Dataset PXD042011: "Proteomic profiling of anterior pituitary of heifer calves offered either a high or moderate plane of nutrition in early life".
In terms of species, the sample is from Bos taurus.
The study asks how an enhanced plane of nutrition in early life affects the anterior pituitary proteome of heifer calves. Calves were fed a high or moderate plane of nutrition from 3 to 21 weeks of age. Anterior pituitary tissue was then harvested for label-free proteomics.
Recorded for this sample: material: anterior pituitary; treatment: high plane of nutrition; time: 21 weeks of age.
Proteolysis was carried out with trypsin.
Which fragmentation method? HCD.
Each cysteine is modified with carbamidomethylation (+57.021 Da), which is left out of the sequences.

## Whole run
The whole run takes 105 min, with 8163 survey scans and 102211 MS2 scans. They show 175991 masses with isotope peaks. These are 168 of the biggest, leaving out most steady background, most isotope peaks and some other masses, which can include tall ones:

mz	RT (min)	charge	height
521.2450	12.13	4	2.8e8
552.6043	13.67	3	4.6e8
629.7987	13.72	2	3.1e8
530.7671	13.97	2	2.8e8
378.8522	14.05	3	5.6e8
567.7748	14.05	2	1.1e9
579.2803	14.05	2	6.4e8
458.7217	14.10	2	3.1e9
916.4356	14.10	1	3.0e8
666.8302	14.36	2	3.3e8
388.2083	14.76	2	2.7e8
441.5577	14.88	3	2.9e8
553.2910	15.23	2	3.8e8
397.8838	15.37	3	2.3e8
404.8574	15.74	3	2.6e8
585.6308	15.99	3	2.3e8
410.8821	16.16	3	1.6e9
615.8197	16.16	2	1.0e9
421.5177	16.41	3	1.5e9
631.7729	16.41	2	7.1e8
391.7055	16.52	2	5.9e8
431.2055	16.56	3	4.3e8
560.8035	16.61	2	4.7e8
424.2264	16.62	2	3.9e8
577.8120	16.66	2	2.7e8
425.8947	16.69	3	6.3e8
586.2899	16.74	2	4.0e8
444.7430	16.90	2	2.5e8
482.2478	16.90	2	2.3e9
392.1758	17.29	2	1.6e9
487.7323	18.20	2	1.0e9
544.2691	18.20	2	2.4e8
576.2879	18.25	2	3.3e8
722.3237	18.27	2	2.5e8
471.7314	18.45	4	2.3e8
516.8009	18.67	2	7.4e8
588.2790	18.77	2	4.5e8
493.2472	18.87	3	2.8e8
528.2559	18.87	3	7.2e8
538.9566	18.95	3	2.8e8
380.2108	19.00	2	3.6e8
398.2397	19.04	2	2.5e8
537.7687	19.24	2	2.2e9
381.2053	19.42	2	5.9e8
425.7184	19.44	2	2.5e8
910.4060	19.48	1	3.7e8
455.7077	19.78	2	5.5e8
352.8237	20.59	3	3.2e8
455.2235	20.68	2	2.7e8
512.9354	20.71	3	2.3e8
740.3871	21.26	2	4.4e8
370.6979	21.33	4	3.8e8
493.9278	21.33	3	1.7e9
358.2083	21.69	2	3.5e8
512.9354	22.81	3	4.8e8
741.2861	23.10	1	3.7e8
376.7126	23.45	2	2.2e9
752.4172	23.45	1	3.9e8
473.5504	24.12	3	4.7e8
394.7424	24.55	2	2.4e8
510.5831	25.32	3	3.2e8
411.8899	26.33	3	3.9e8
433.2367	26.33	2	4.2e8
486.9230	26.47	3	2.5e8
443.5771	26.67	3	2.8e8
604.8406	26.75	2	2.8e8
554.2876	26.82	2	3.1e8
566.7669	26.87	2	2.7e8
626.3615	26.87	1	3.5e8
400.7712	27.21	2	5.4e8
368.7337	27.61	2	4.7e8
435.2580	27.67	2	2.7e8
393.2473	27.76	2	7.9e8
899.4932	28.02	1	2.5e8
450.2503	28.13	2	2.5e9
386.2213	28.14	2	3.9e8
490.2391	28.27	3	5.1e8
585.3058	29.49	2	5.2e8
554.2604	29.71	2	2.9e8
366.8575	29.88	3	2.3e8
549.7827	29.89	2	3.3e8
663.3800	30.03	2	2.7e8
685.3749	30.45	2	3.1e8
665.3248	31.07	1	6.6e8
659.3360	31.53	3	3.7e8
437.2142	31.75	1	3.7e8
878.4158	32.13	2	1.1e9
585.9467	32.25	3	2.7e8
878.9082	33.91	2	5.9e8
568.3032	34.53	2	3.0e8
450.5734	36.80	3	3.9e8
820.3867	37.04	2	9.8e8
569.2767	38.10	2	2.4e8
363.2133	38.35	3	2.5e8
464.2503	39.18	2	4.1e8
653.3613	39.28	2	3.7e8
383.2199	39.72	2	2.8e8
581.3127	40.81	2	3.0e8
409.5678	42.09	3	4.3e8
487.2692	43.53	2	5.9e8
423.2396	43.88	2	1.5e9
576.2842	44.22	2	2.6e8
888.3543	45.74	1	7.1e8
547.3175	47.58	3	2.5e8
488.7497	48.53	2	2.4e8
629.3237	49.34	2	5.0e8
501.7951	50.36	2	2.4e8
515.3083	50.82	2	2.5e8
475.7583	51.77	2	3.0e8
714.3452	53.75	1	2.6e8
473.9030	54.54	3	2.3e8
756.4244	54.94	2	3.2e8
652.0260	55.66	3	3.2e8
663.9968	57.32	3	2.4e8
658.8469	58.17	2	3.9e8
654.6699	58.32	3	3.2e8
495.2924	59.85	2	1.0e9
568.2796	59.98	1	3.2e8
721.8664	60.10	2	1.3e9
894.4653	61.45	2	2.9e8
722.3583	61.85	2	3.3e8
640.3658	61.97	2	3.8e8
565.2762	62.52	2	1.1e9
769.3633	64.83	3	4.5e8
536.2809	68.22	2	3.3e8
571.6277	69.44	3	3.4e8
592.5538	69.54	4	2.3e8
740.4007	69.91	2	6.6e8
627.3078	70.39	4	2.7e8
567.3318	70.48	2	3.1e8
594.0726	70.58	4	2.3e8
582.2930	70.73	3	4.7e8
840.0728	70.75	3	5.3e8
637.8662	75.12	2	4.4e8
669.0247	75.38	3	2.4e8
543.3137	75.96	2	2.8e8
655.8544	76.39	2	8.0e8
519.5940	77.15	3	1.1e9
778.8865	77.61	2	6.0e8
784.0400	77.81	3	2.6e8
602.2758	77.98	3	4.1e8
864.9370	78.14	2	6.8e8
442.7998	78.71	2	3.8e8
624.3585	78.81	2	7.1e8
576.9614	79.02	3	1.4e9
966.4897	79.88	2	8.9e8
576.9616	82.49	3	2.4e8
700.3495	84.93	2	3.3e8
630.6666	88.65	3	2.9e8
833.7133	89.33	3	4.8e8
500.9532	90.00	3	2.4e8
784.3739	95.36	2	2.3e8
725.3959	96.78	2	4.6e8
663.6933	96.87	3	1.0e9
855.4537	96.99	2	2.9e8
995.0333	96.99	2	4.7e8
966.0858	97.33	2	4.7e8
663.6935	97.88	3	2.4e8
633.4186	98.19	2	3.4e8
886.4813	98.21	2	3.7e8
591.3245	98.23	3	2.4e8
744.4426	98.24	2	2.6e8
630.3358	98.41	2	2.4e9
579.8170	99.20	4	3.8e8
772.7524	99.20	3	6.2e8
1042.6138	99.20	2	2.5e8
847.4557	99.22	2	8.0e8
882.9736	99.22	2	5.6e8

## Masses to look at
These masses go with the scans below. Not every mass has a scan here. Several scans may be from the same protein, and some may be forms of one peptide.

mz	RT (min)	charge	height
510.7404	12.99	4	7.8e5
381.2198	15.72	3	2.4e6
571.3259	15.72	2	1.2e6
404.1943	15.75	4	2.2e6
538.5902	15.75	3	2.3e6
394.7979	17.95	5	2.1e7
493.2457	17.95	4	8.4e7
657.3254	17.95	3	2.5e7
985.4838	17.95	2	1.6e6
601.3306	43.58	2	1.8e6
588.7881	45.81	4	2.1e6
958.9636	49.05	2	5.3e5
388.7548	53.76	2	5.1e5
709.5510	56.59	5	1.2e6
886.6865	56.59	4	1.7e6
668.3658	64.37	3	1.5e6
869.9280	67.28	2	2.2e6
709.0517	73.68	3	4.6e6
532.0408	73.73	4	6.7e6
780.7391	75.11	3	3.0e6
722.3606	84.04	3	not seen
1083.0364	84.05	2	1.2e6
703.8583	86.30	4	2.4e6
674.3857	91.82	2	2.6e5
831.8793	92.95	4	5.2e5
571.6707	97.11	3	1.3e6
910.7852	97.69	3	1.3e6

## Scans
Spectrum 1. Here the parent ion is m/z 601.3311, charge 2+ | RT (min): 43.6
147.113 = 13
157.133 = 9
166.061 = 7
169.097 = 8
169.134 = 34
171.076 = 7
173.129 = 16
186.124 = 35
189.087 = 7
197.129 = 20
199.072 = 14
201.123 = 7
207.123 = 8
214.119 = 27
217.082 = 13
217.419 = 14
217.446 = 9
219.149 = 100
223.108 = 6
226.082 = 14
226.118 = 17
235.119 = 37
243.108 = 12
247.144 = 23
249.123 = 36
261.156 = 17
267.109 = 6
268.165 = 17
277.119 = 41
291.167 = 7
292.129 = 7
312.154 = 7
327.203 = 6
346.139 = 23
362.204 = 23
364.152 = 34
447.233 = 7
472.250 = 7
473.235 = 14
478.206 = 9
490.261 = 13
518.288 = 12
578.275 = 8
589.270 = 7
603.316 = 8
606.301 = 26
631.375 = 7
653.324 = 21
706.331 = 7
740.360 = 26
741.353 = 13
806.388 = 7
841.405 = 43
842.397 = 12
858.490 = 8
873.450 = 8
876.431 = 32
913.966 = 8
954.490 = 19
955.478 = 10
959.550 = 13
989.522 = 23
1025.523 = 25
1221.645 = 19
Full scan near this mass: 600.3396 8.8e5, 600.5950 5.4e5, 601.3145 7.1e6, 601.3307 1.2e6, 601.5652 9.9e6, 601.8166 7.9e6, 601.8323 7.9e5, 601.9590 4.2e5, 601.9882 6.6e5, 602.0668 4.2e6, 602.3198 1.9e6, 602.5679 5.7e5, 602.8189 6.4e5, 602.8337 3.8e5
Fragment ions: 147.113: y1 +K, 291.167: y3 +SG, 518.288: y5 +NL, 631.375: y6 +L, 858.490: y8 +NL, 959.550: y9 +T, 243.108: b2 +NQ, 186.124: y2-H2O, 226.082: b2-NH3
Rank 1: NQTNLLNLSGK (fairly confident)
Probable co-eluting peptide: VFESLPHENKPVALTSYQTNK [z=4] - 247.144: b2, 261.156: y2, 362.204: y3, 490.261: y4, 653.324: y5, 740.360: y6, 841.405: y7, 954.490: y8, 1025.523: y9, 1221.645: y11

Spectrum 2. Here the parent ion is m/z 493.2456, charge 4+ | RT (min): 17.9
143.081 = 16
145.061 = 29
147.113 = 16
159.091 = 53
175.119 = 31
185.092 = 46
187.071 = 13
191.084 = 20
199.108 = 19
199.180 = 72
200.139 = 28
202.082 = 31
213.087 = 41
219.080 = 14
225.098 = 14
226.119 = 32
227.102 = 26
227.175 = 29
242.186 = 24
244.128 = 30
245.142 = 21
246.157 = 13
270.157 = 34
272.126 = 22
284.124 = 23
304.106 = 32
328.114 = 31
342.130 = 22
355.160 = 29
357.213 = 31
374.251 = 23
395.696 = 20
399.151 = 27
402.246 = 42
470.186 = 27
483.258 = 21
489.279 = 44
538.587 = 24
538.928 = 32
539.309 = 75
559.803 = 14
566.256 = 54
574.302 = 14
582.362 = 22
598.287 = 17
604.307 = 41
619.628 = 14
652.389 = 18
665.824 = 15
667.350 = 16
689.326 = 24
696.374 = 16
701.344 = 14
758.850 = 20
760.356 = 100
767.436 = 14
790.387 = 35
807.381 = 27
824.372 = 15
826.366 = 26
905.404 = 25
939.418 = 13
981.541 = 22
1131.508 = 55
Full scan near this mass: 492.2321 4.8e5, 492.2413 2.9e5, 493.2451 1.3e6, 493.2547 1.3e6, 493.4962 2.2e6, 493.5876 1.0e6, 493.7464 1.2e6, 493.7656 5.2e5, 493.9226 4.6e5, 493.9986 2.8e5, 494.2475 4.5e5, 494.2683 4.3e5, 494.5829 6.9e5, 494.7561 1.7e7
Fragment ions: 147.113: y1 +K, 374.251: y3 +RA, 489.279: y4 +D, 245.142: y4++, 604.307: y5 +D, 790.387: y6 +W, 395.696: y6++, 905.404: y7 +D, 1131.508: y9 +PE, 566.256: y9++, 665.824: y11++ +AK, 701.344: y12++ +A, 758.850: y13++ +D, 807.381: y14++ +P, 538.587: y14+++, 619.628: y16+++ +KD, 242.186: b2 +IK, 357.213: b3 +D, 200.139: y2-H2O, 284.124: internal PDA, 328.114: internal DPD, 342.130: internal PED, 355.160: internal PDAA, 399.151: internal DPDA, 483.258: internal PDAAK, 159.091: W immonium
Rank 1: IKDPDAAKPEDWDDRAK (confident)

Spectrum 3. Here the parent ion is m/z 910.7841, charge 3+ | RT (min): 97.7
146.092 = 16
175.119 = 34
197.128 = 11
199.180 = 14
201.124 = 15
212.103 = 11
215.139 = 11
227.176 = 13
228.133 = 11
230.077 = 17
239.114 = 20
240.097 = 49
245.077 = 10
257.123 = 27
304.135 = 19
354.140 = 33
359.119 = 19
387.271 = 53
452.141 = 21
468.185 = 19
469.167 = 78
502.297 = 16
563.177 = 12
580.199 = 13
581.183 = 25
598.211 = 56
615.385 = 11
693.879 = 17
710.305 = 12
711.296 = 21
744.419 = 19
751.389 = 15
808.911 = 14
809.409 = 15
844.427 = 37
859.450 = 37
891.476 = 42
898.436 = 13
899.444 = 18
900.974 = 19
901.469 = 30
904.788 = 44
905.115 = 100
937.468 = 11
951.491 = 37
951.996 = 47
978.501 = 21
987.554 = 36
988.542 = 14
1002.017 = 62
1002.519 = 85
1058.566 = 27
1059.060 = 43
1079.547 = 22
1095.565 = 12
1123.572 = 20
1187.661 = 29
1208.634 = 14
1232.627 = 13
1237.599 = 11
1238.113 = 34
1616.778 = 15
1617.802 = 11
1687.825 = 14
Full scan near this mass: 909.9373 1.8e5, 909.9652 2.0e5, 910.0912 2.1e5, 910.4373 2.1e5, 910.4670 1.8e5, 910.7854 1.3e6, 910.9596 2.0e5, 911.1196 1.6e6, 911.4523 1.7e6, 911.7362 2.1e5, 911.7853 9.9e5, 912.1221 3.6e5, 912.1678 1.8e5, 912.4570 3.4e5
Fragment ions: 175.119: y1 +R, 387.271: y3 +VL, 502.297: y4 +D, 615.385: y5 +I, 744.419: y6 +E, 859.450: y7 +D, 987.554: y8 +K, 1187.661: y10 +SL, 693.879: y12++ +AQ, 751.389: y13++ +D, 808.911: y14++ +D, 1687.825: y15 +A, 844.427: y15++, 900.974: y16++ +L, 951.491: y17++ +T, 1002.017: y18++ +T, 1058.566: y19++ +L, 1237.599: y22++ +NDE, 257.123: b2 +QQ, 239.114: b2-H2O, 240.097: b2-NH3, 354.140: b3-NH3, 468.185: b4-H2O, 469.167: b4-NH3, 598.211: b5-NH3, 710.305: b6-H2O, 711.296: b6-NH3, 904.788: parent-H2O+++, 905.115: parent-NH3+++, 197.128: internal LT-H2O, 201.124: internal SL, 215.139: internal LT, 230.077: internal ND, 245.077: internal DE, 359.119: internal NDE, 809.409: y14++ iso1, 901.469: y16++ iso1, 951.996: y17++ iso1, 1002.519: y18++ iso1, 1059.060: y19++ iso1
Rank 1: QQNDELTTLADDAQSLKDEIDVLR (confident)

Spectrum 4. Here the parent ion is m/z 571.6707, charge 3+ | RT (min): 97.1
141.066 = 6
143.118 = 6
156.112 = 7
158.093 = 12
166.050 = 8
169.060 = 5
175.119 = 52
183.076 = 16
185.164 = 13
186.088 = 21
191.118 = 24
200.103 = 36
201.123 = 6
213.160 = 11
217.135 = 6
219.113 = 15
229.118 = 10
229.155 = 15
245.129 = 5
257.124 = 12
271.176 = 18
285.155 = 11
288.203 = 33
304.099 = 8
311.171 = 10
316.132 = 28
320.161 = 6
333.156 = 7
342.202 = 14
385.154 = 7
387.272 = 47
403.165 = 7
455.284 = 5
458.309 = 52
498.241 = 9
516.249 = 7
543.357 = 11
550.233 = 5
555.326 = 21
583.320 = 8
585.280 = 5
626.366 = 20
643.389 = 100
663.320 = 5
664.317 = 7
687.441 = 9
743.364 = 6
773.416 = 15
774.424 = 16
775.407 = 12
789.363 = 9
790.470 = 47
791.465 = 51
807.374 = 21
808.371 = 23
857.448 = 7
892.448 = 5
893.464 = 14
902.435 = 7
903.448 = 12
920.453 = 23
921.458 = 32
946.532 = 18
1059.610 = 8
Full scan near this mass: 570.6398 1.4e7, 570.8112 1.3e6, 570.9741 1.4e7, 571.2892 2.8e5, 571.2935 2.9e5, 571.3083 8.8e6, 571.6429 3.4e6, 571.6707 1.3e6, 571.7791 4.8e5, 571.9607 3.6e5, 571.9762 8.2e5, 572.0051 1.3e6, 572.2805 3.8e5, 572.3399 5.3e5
Fragment ions: 687.441: y6, 946.532: y8 +CV, 1059.610: y9 +L, 200.103: b2 +AQ, 183.076: b2-NH3
Rank 1: AQIVELLCVVEALKK (fairly confident)
Probable co-eluting peptide: FPAM(+15.99)SLSGLFANAVLR [z=3] - 175.119: y1, 245.129: b2, 288.203: y2, 387.272: y3, 458.309: y4, 550.233: b5, 643.389: y6, 663.320: b6, 807.374: b8, 920.453: b9

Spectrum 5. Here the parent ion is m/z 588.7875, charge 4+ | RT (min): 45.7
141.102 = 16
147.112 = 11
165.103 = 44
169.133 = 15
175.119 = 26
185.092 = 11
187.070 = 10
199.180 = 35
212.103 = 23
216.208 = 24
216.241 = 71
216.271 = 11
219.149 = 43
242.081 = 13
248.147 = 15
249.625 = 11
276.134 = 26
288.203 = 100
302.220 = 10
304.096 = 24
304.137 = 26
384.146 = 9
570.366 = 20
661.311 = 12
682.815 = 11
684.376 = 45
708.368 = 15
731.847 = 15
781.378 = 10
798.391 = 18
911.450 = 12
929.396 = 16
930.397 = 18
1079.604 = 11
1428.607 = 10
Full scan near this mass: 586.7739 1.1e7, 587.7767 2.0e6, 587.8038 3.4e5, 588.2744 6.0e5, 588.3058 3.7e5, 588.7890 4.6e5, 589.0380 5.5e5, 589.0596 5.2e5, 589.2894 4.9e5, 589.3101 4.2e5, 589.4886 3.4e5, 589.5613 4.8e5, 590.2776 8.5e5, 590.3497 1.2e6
Fragment ions: 175.119: y1 +R, 288.203: y2 +I, 661.311: y5 +EED, 911.450: y7 +LH, 731.847: y12++, 781.378: y13++ +V, 276.134: b2 +FQ
Rank 1: FQENGTIVVEGHELHEEDIR isolated at M+1 (fairly confident)

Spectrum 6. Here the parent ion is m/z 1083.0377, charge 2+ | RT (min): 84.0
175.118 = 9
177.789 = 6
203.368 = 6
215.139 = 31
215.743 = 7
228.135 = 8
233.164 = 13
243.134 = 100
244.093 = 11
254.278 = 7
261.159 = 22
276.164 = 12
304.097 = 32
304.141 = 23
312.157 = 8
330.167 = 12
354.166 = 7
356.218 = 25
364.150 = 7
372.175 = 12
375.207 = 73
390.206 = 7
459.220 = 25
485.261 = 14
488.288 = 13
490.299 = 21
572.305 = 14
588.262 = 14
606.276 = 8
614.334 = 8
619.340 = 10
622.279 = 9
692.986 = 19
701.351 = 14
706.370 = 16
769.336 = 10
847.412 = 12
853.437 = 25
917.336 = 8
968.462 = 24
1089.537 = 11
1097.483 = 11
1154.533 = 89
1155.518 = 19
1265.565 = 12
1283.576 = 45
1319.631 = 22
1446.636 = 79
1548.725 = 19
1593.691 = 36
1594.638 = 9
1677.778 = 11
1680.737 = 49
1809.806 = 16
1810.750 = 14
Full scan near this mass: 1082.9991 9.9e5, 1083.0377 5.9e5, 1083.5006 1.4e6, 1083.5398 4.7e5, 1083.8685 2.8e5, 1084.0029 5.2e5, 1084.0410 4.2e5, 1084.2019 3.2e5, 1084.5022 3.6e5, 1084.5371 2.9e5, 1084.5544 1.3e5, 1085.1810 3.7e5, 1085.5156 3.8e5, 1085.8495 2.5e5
Fragment ions: 375.207: y3 +PMK, 847.412: y7, 1089.537: y9 +EI, 1319.631: y11 +TE, 261.159: b2 +LF, 488.288: b4 +LN, 1548.725: b13, 1677.778: b14 +E, 701.351: b6-NH3, 233.164: a2
Rank 1: LFLNETQTEEITEEIPMK (fairly confident)
Probable co-eluting peptide: IEIESFYEGEDFSETLTR [z=2] - 175.118: y1, 243.134: b2, 276.164: y2, 356.218: b3, 485.261: b4, 490.299: y4, 619.340: y5, 706.370: y6, 853.437: y7, 968.462: y8, 1154.533: y10, 1283.576: y11, 1446.636: y12, 1593.691: y13, 1680.737: y14

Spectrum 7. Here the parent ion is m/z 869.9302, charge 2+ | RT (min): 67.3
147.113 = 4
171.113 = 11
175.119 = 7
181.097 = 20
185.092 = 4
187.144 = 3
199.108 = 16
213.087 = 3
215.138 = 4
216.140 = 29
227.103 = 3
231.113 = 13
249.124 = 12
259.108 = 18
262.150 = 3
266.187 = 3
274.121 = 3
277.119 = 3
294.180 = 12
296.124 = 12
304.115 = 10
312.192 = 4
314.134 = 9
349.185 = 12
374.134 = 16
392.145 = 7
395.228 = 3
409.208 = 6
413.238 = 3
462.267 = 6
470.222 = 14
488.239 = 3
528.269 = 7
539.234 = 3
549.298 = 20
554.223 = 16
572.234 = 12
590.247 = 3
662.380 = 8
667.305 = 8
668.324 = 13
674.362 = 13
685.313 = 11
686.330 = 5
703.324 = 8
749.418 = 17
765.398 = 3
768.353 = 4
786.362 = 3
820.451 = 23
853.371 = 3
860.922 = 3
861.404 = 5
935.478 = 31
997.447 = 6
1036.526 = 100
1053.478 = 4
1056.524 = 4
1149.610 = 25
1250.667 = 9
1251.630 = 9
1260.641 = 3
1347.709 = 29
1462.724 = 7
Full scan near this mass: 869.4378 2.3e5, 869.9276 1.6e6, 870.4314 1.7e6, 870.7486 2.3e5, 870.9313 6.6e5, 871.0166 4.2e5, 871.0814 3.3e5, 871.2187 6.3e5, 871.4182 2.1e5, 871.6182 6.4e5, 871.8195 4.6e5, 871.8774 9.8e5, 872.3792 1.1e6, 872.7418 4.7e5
Fragment ions: 175.119: y1 +R, 262.150: y2 +S, 349.185: y3 +S, 462.267: y4 +L, 549.298: y5 +S, 662.380: y6 +L, 749.418: y7 +S, 820.451: y8 +A, 935.478: y9 +D, 1036.526: y10 +T, 1149.610: y11 +I, 1250.667: y12 +T, 1347.709: y13 +P, 674.362: y13++, 1462.724: y14 +D, 277.119: b2 +EF, 392.145: b3 +D, 590.247: b5 +PT, 703.324: b6 +I, 259.108: b2-H2O, 374.134: b3-H2O, 572.234: b5-H2O, 685.313: b6-H2O, 786.362: b7-H2O, 249.124: a2, 860.922: parent-H2O++, 861.404: parent-NH3++, 171.113: internal PT-CO, 181.097: internal PT-H2O, 185.092: internal DP-CO, 187.144: internal TI-CO, 199.108: internal PT, 213.087: internal DP, 215.138: internal TI, 294.180: internal PTI-H2O, 296.124: internal DPT-H2O, 312.192: internal PTI, 314.134: internal DPT, 413.238: internal PTIT, 528.269: internal PTITD
Rank 1: EFDPTITDASLSLSSR (confident)

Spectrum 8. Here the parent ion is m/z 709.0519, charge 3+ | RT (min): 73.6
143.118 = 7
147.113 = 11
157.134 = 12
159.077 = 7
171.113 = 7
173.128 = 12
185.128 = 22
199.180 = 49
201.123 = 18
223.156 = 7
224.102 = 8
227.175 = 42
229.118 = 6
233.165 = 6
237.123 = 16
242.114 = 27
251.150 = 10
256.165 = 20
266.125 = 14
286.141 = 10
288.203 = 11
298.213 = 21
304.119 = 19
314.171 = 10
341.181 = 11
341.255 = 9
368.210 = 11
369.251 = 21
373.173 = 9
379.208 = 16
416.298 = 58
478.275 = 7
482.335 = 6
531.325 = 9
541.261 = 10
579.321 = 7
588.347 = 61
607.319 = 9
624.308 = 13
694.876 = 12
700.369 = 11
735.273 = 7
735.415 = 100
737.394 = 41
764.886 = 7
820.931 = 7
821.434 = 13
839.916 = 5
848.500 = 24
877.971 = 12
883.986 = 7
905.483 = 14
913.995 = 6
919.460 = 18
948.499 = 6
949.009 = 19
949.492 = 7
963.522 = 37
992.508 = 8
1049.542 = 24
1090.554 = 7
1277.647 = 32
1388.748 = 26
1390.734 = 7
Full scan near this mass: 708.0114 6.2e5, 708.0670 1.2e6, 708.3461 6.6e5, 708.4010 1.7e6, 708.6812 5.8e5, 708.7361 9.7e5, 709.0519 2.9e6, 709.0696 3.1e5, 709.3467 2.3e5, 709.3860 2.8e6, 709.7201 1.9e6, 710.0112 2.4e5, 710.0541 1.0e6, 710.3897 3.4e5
Fragment ions: 147.113: y1 +K, 416.298: y3 +LR, 531.325: y4 +D, 588.347: y5 +G, 735.415: y6 +F, 368.210: y6++, 848.500: y7 +I, 963.522: y8 +D, 1388.748: y13, 694.876: y13++, 883.986: y17++, 159.077: b2 +AS, 624.308: b7, 737.394: b8 +L, 905.483: b10 +PA, 992.508: b11 +S, 1049.542: b12 +G, 1277.647: b14 +LD, 1390.734: b15 +I, 242.114: b3-H2O, 341.181: b4-H2O, 143.118: internal GL-CO, 171.113: internal GL, 173.128: internal TV-CO, 201.123: internal TV, 223.156: internal HL-CO, 229.118: internal LD, 251.150: internal HL, 266.125: internal GAH, 286.141: internal GLD, 373.173: internal SGLD, 379.208: internal GAHL, 541.261: internal PASGLD
Rank 1: ASTVGAHLPASGLDIFGDLRK (confident)

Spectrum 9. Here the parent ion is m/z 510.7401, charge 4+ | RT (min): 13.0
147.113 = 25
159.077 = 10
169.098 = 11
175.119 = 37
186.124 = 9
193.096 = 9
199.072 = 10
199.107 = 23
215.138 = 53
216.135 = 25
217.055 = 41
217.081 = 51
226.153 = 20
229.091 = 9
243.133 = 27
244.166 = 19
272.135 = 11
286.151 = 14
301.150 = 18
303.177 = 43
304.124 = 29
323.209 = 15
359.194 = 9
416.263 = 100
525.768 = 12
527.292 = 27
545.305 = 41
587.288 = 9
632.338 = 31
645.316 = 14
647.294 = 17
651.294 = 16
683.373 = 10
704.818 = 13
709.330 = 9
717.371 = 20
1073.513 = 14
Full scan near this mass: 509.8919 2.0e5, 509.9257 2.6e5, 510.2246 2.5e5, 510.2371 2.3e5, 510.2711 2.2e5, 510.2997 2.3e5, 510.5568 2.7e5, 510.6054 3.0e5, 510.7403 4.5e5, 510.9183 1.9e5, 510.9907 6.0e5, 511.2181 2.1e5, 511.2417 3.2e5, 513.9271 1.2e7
Fragment ions: 175.119: y1 +R, 303.177: y2 +Q, 416.263: y3 +L, 545.305: y4 +E, 632.338: y5 +S, 186.124: b2 +KG, 301.150: b3 +D, 647.294: b12++, 286.151: y2-NH3, 527.292: y4-H2O, 169.098: b2-NH3, 159.077: internal GT, 199.072: internal SE-H2O, 215.138: internal EL-CO, 217.081: internal SE, 243.133: internal EL
Rank 1: KGDHRAPGTEEDDSELQR (fairly confident)

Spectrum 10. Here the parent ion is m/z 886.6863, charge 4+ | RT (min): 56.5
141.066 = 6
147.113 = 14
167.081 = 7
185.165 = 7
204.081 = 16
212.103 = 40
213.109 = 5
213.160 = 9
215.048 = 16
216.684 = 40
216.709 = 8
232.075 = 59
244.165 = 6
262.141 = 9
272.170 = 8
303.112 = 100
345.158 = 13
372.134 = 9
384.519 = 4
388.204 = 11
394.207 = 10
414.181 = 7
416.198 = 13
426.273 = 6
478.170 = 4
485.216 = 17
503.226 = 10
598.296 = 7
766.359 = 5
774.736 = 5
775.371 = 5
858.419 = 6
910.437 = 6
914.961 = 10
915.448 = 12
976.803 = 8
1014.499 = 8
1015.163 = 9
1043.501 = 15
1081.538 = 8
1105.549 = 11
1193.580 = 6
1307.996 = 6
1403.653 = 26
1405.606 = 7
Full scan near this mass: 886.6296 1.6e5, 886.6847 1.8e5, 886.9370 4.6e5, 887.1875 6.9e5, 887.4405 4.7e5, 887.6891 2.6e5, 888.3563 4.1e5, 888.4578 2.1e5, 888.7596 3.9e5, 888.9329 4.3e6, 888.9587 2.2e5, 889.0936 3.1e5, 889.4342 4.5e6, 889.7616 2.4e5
Fragment ions: 147.113: y1 +K, 262.141: y2 +D, 1403.653: y13, 914.961: y17++, 976.803: y27+++, 1014.499: y28+++ +I, 1043.501: y29+++ +S, 232.075: b2 +AC, 303.112: b3 +A, 416.198: b4 +L, 503.226: b5 +S, 858.419: b16++, 1105.549: y21-H2O++, 485.216: b5-H2O, 598.296: b6-H2O, 204.081: a2, 388.204: a4, 212.103: internal PN, 345.158: internal CAL, 426.273: internal PSIK, 213.109: internal PN iso1
Rank 1: ACALSIAESCRPGDKVPSIKPNAGEESVMNLDK (fairly confident)

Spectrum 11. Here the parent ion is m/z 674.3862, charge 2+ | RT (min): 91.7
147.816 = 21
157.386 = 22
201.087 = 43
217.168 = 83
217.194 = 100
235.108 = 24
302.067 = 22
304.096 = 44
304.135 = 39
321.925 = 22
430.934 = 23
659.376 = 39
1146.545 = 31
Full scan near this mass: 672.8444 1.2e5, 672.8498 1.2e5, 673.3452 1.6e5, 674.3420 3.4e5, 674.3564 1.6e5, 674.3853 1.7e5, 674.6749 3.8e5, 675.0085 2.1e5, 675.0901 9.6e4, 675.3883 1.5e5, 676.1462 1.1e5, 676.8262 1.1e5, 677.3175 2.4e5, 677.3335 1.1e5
Fragment ions: 659.376: y6, 235.108: b2 +YA
Rank 1: YAIDLLSVALNR (tentative)

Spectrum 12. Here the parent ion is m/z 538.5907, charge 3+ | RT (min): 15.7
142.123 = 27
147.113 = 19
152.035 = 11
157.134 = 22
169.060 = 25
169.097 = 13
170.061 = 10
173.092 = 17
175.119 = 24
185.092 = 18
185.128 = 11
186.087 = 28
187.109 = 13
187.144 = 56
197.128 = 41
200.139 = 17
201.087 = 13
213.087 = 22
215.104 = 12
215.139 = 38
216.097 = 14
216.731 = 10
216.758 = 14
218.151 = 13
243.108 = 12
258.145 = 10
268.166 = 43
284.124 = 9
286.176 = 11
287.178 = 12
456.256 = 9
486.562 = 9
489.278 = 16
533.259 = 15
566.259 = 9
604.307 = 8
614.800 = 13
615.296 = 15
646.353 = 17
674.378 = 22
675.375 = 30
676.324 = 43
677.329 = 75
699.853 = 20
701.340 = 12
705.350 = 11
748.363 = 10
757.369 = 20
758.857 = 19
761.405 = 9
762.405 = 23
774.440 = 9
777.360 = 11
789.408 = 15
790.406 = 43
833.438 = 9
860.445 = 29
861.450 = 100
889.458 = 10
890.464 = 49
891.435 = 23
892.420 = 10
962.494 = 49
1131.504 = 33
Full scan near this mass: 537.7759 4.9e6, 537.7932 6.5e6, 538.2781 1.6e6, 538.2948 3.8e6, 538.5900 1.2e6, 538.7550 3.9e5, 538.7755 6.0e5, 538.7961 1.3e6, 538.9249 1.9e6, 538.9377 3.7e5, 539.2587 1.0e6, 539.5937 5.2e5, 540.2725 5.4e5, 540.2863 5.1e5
Compared with scan 2, the neutral mass is about 356.20 Da lighter. The peaks in common include that scan's y1, y4, y5, y9, y9++, y12++ and y13++.
Fragment ions: 147.113: y1 +K, 218.151: y2 +A, 489.278: y4 +DR, 604.307: y5 +D, 1131.504: y9, 566.259: y9++, 701.340: y12++ +AAK, 758.857: y13++ +D, 213.087: b2 +PD, 284.124: b3 +A, 200.139: y2-H2O, 185.092: a2
Rank 1: PDAAKPEDWDDRAK (fairly confident)

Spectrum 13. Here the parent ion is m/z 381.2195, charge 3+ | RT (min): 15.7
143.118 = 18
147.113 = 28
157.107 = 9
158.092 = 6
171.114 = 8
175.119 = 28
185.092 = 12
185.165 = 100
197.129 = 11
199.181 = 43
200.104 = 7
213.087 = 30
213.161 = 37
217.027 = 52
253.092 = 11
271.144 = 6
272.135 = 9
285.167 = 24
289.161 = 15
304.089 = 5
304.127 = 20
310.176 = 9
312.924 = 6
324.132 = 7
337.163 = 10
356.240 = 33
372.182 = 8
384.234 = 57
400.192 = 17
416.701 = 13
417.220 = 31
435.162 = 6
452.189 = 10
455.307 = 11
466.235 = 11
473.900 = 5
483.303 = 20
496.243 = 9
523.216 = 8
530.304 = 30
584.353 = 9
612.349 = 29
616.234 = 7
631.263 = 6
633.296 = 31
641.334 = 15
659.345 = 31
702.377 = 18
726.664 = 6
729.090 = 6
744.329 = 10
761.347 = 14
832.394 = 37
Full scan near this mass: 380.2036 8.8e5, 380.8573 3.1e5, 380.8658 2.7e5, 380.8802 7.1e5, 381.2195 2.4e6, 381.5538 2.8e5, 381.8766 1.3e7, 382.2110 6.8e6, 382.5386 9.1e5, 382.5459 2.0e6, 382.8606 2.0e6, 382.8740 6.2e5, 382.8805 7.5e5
Fragment ions: 175.119: y1 +R, 289.161: y2 +N, 417.220: y3 +Q, 530.304: y4 +L, 659.345: y5 +E, 285.167: b2 +RQ, 384.234: b3 +V, 483.303: b4 +V, 612.349: b5 +E, 157.107: y1-H2O, 158.092: y1-NH3, 272.135: y2-NH3, 400.192: y3-NH3, 641.334: y5-H2O, 356.240: a3, 455.307: a4, 584.353: a5
Rank 1: RQVVELQNR (confident)

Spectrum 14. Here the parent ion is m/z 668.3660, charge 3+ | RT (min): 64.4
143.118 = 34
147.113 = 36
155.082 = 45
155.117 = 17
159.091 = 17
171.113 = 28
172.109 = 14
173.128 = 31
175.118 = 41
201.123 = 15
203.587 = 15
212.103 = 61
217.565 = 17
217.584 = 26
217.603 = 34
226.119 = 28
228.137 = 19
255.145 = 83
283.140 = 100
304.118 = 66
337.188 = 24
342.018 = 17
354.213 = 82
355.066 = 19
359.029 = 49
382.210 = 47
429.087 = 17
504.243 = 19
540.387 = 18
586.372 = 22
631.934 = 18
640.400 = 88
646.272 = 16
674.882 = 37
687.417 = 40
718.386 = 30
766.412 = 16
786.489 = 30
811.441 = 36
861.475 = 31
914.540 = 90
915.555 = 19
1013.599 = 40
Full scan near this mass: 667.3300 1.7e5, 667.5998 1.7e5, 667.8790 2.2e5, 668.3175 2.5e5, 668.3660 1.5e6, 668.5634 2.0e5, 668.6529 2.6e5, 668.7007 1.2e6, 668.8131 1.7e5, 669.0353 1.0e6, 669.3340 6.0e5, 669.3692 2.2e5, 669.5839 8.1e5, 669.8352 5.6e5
Fragment ions: 175.118: y1 +R, 586.372: y5, 687.417: y6 +T, 786.489: y7 +V, 914.540: y8 +Q, 1013.599: y9 +V, 674.882: y12++ +PTH, 811.441: y14++ +WS, 155.082: b2 +GP, 212.103: b3 +G, 283.140: b4 +A, 382.210: b5 +V, 255.145: a4, 354.213: a5, 226.119: internal PGA, 228.137: internal GAV, 159.091: W immonium
Rank 1: GPGAVWSPTHVQVTVLQAR (confident)

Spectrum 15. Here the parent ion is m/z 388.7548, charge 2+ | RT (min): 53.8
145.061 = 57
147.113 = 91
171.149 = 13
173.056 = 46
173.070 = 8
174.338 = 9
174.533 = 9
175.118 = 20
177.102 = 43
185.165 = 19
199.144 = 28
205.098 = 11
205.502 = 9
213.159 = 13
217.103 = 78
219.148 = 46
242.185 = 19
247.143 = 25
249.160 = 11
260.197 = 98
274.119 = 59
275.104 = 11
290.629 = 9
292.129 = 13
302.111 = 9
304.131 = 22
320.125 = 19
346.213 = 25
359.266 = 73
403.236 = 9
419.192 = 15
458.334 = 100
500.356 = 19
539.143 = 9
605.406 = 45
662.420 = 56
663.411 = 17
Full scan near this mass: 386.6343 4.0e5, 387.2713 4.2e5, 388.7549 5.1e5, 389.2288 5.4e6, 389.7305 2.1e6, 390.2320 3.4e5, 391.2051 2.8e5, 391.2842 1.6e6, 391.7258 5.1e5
Fragment ions: none made
Rank 1: unknown

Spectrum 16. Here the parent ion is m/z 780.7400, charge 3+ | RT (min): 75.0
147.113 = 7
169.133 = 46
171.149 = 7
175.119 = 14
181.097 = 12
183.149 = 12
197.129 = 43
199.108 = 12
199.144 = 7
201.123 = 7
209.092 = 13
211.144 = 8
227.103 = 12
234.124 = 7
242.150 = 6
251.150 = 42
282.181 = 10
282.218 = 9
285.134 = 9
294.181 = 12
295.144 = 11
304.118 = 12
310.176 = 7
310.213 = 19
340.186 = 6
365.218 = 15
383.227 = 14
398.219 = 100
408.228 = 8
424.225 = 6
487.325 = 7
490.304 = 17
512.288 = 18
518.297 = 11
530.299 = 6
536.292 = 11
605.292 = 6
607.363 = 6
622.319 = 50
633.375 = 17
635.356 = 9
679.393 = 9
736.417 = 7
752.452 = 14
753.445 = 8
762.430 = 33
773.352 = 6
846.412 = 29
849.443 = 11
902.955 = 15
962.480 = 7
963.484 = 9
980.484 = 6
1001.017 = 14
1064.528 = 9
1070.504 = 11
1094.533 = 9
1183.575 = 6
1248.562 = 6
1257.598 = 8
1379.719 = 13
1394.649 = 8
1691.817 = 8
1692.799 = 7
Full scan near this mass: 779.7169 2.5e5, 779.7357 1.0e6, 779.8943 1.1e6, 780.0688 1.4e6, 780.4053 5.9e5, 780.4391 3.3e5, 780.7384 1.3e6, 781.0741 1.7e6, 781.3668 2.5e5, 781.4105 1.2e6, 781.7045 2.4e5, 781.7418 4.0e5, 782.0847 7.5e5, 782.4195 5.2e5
Fragment ions: 147.113: y1 +K, 310.176: y2 +Y, 622.319: y5 +PTN, 849.443: y8 +GGI, 980.484: y9 +M, 1094.533: y10 +N, 1257.598: y11 +Y, 1394.649: y12 +H, 1691.817: y15 +PTV, 846.412: y15++, 902.955: y16++ +L, 1001.017: y18++ +PV, 227.103: b2 +EP, 340.186: b3 +I, 605.292: y5-NH3, 962.480: y9-H2O, 209.092: b2-H2O, 518.297: b5-H2O, 199.108: a2, 310.213: internal IPV
Rank 1: EPIPVLPTVHYNMGGIPTNYK (confident)

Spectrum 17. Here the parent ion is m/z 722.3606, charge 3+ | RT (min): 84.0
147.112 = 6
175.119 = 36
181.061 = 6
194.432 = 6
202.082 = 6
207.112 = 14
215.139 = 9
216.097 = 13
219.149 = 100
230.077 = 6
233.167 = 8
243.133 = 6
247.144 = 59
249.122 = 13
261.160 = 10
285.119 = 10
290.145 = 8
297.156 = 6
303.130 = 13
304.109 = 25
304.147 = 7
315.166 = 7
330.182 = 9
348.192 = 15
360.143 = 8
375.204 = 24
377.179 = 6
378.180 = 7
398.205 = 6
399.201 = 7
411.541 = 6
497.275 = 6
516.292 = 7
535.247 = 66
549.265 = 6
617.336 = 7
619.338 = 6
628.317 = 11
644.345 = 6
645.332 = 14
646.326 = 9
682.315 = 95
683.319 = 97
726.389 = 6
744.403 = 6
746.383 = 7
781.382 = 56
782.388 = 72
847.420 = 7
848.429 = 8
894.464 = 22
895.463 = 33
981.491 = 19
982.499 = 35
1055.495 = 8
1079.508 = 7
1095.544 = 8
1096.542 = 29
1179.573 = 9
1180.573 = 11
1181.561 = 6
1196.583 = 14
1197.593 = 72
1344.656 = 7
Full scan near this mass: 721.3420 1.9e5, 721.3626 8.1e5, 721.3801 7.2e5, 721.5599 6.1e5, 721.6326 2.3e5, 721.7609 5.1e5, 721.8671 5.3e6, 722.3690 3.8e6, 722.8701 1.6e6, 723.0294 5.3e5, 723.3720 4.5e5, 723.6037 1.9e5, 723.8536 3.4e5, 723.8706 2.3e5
Same neutral mass as scan 6, in a different charge state and at about the same time. Shared peaks include scan 6's b2, y3 and y7.
Fragment ions: 147.112: y1 +K, 375.204: y3 +PM, 746.383: y6 +EEI, 847.420: y7 +T, 261.160: b2 +LF, 617.336: b5 +LNE, 233.167: a2, 848.429: y7 iso1
Rank 1: LFLNETQTEEITEEIPMK (fairly confident)
Probable co-eluting peptide: VFTNSLVFGTSDR [z=2] - 175.119: y1, 247.144: b2, 290.145: y2, 348.192: b3, 377.179: y3, 535.247: y5, 549.265: b5, 682.315: y6, 781.382: y7, 894.464: y8, 1095.544: y10, 1196.583: y11

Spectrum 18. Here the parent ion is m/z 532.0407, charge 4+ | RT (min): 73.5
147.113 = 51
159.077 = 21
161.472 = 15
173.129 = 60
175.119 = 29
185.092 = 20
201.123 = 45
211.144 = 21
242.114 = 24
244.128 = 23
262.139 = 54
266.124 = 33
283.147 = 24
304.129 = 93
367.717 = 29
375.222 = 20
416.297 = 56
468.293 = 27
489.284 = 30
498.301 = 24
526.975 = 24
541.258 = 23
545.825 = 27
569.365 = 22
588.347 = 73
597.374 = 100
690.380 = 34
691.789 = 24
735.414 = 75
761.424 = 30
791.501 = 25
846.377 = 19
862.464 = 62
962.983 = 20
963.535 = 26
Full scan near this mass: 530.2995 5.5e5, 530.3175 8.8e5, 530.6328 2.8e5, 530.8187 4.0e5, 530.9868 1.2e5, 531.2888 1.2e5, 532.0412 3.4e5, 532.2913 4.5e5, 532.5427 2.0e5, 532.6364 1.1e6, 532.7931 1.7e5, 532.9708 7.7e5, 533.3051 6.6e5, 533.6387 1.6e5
The same neutral mass as scan 8, in a different charge state and at about the same time. Recurring here: scan 8's b2, y1, y3, y5, y6 and y8.
Fragment ions: 147.113: y1 +K, 416.297: y3 +LR, 588.347: y5 +GD, 735.414: y6 +F, 963.535: y8 +DI, 159.077: b2 +AS, 242.114: b3-H2O, 266.124: internal GAH
Rank 1: ASTVGAHLPASGLDIFGDLRK (fairly confident)
Probable co-eluting peptide: RLDLVHTAALMLDK [z=3] - 262.139: y2, 375.222: y3, 498.301: b4, 597.374: b5, 761.424: y7

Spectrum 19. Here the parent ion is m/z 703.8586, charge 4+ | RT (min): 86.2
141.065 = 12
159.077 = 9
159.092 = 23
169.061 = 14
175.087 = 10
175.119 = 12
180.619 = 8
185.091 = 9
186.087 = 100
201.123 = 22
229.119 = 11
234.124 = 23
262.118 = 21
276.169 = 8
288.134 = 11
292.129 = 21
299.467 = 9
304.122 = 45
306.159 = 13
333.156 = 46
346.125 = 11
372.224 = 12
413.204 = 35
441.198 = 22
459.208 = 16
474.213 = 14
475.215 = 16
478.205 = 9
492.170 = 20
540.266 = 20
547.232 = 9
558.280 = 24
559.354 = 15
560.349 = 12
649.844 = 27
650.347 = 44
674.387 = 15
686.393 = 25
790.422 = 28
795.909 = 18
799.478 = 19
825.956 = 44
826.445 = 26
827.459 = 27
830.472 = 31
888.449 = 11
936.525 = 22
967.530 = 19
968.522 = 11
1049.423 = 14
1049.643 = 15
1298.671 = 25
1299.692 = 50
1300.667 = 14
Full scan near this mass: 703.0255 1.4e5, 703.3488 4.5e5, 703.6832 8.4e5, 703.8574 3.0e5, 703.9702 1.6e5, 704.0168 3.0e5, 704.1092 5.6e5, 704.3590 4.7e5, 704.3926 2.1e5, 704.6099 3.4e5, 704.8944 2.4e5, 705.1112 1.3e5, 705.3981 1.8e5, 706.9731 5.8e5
Fragment ions: 686.393: y6, 799.478: y7 +L, 936.525: y8 +H, 790.422: y14++, 825.956: y15++ +A, 346.125: b3 +ETD, 459.208: b4 +L, 558.280: b5 +V, 1049.423: b9, 441.198: b4-H2O, 540.266: b5-H2O, 492.170: internal NFDD
Rank 1: ETDLVNFDDIASSENLLHLTANRPK (fairly confident)

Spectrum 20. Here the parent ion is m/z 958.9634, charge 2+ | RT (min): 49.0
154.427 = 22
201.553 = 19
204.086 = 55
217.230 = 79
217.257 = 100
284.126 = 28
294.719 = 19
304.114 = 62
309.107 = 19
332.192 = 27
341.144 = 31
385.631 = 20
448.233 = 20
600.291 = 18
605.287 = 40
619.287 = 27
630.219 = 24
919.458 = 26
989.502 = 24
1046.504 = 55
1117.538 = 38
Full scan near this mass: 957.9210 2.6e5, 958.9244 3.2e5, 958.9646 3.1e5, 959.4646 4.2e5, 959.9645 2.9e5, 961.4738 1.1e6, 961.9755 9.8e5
Fragment ions: 332.192: y4, 605.287: y7 +GSE, 989.502: y11, 1046.504: y12 +G, 1117.538: y13 +A, 341.144: b4, 284.126: internal PAD
Rank 1: GPADSLSTAAGAAELGSEGAGK (fairly confident)

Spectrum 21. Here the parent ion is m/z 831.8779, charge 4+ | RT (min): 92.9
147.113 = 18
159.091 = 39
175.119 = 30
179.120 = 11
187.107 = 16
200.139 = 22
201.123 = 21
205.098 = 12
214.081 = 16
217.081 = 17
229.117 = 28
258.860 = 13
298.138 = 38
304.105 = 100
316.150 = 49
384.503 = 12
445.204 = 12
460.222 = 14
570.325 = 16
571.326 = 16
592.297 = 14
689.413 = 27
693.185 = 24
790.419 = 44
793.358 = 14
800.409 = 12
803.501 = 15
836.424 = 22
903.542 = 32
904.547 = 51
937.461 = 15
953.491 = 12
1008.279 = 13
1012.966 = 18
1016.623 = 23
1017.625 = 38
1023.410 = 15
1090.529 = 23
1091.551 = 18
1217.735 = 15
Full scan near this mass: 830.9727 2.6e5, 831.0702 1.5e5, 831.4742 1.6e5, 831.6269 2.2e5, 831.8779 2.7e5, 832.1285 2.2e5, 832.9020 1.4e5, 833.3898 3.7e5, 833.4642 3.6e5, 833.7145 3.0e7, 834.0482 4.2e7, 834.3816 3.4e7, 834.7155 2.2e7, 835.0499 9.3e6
Fragment ions: 175.119: y1 +R, 790.419: y6, 953.491: y7 +Y, 1090.529: y8 +H, 1012.966: y17++, 187.107: b2 +VS, 316.150: b3 +E, 1023.410: b8, 298.138: b3-H2O, 159.091: W immonium
Rank 1: VSEVFDCWFESGSMPYAQIHYPFENKR isolated at M+1 (fairly confident)

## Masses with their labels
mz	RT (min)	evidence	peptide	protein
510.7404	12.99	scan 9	KGDHRAPGTEEDDSELQR	NCBP3
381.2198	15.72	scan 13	RQVVELQNR	HOOK3
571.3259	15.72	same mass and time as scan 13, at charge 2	RQVVELQNR	HOOK3
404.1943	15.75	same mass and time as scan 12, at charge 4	PDAAKPEDWDDRAK	CALR
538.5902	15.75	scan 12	PDAAKPEDWDDRAK	CALR
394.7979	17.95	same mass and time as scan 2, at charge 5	IKDPDAAKPEDWDDRAK	CALR
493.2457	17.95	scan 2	IKDPDAAKPEDWDDRAK	CALR
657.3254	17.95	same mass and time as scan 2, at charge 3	IKDPDAAKPEDWDDRAK	CALR
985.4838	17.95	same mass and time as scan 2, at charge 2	IKDPDAAKPEDWDDRAK	CALR
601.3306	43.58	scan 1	NQTNLLNLSGK	IARS1
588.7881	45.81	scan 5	FQENGTIVVEGHELHEEDIR isolated at M+1	IARS1
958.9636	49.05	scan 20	GPADSLSTAAGAAELGSEGAGK	IRF2BP2
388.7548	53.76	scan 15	unassigned	-
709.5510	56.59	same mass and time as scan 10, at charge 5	ACALSIAESCRPGDKVPSIKPNAGEESVMNLDK	SDHA
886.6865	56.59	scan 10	ACALSIAESCRPGDKVPSIKPNAGEESVMNLDK	SDHA
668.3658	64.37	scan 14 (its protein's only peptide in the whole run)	GPGAVWSPTHVQVTVLQAR	RAB11FIP1 (rests on one peptide)
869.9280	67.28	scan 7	EFDPTITDASLSLSSR	L-caldesmon (Q8HYY3)
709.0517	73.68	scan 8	ASTVGAHLPASGLDIFGDLRK	SEC11C
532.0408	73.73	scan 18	ASTVGAHLPASGLDIFGDLRK	SEC11C
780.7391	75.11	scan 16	EPIPVLPTVHYNMGGIPTNYK	SDHA
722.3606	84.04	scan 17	LFLNETQTEEITEEIPMK	IARS1
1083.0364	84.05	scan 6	LFLNETQTEEITEEIPMK	IARS1
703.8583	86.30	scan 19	ETDLVNFDDIASSENLLHLTANRPK	CD2AP
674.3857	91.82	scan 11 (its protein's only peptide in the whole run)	YAIDLLSVALNR (uncertain)	HSD17B7, if the peptide is right (rests on one peptide)
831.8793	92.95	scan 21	VSEVFDCWFESGSMPYAQIHYPFENKR isolated at M+1	IARS1
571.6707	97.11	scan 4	AQIVELLCVVEALKK	CD2AP
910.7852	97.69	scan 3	QQNDELTTLADDAQSLKDEIDVLR	HOOK3

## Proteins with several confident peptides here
- Scans 1, 5, 6, 17 and 21: 4 peptides of Isoleucine--tRNA ligase, cytoplasmic (IARS1, A0AAA9TK25). These scans cover residues 536-562, 943-962, 1156-1166 and 1243-1260 of its 1278 residues.
- Scans 2 and 12: 2 peptides of Calreticulin (CALR, P52193). These scans cover residues 208-224 of its 417 residues.
- Scans 3 and 13: 2 peptides of Hook microtubule tethering protein 3 (HOOK3, A0A3Q1LTM2). These scans cover residues 284-307 and 373-381 of its 720 residues.
- Scans 4 and 19: 2 peptides of CD2-associated protein (CD2AP, A0A3Q1N369). These scans cover residues 473-497 and 586-600 of its 637 residues.
- Scans 10 and 16: 2 peptides of Succinate dehydrogenase [ubiquinone] flavoprotein subunit, mitochondrial (SDHA, P31039). These scans cover residues 399-419 and 467-499 of its 665 residues.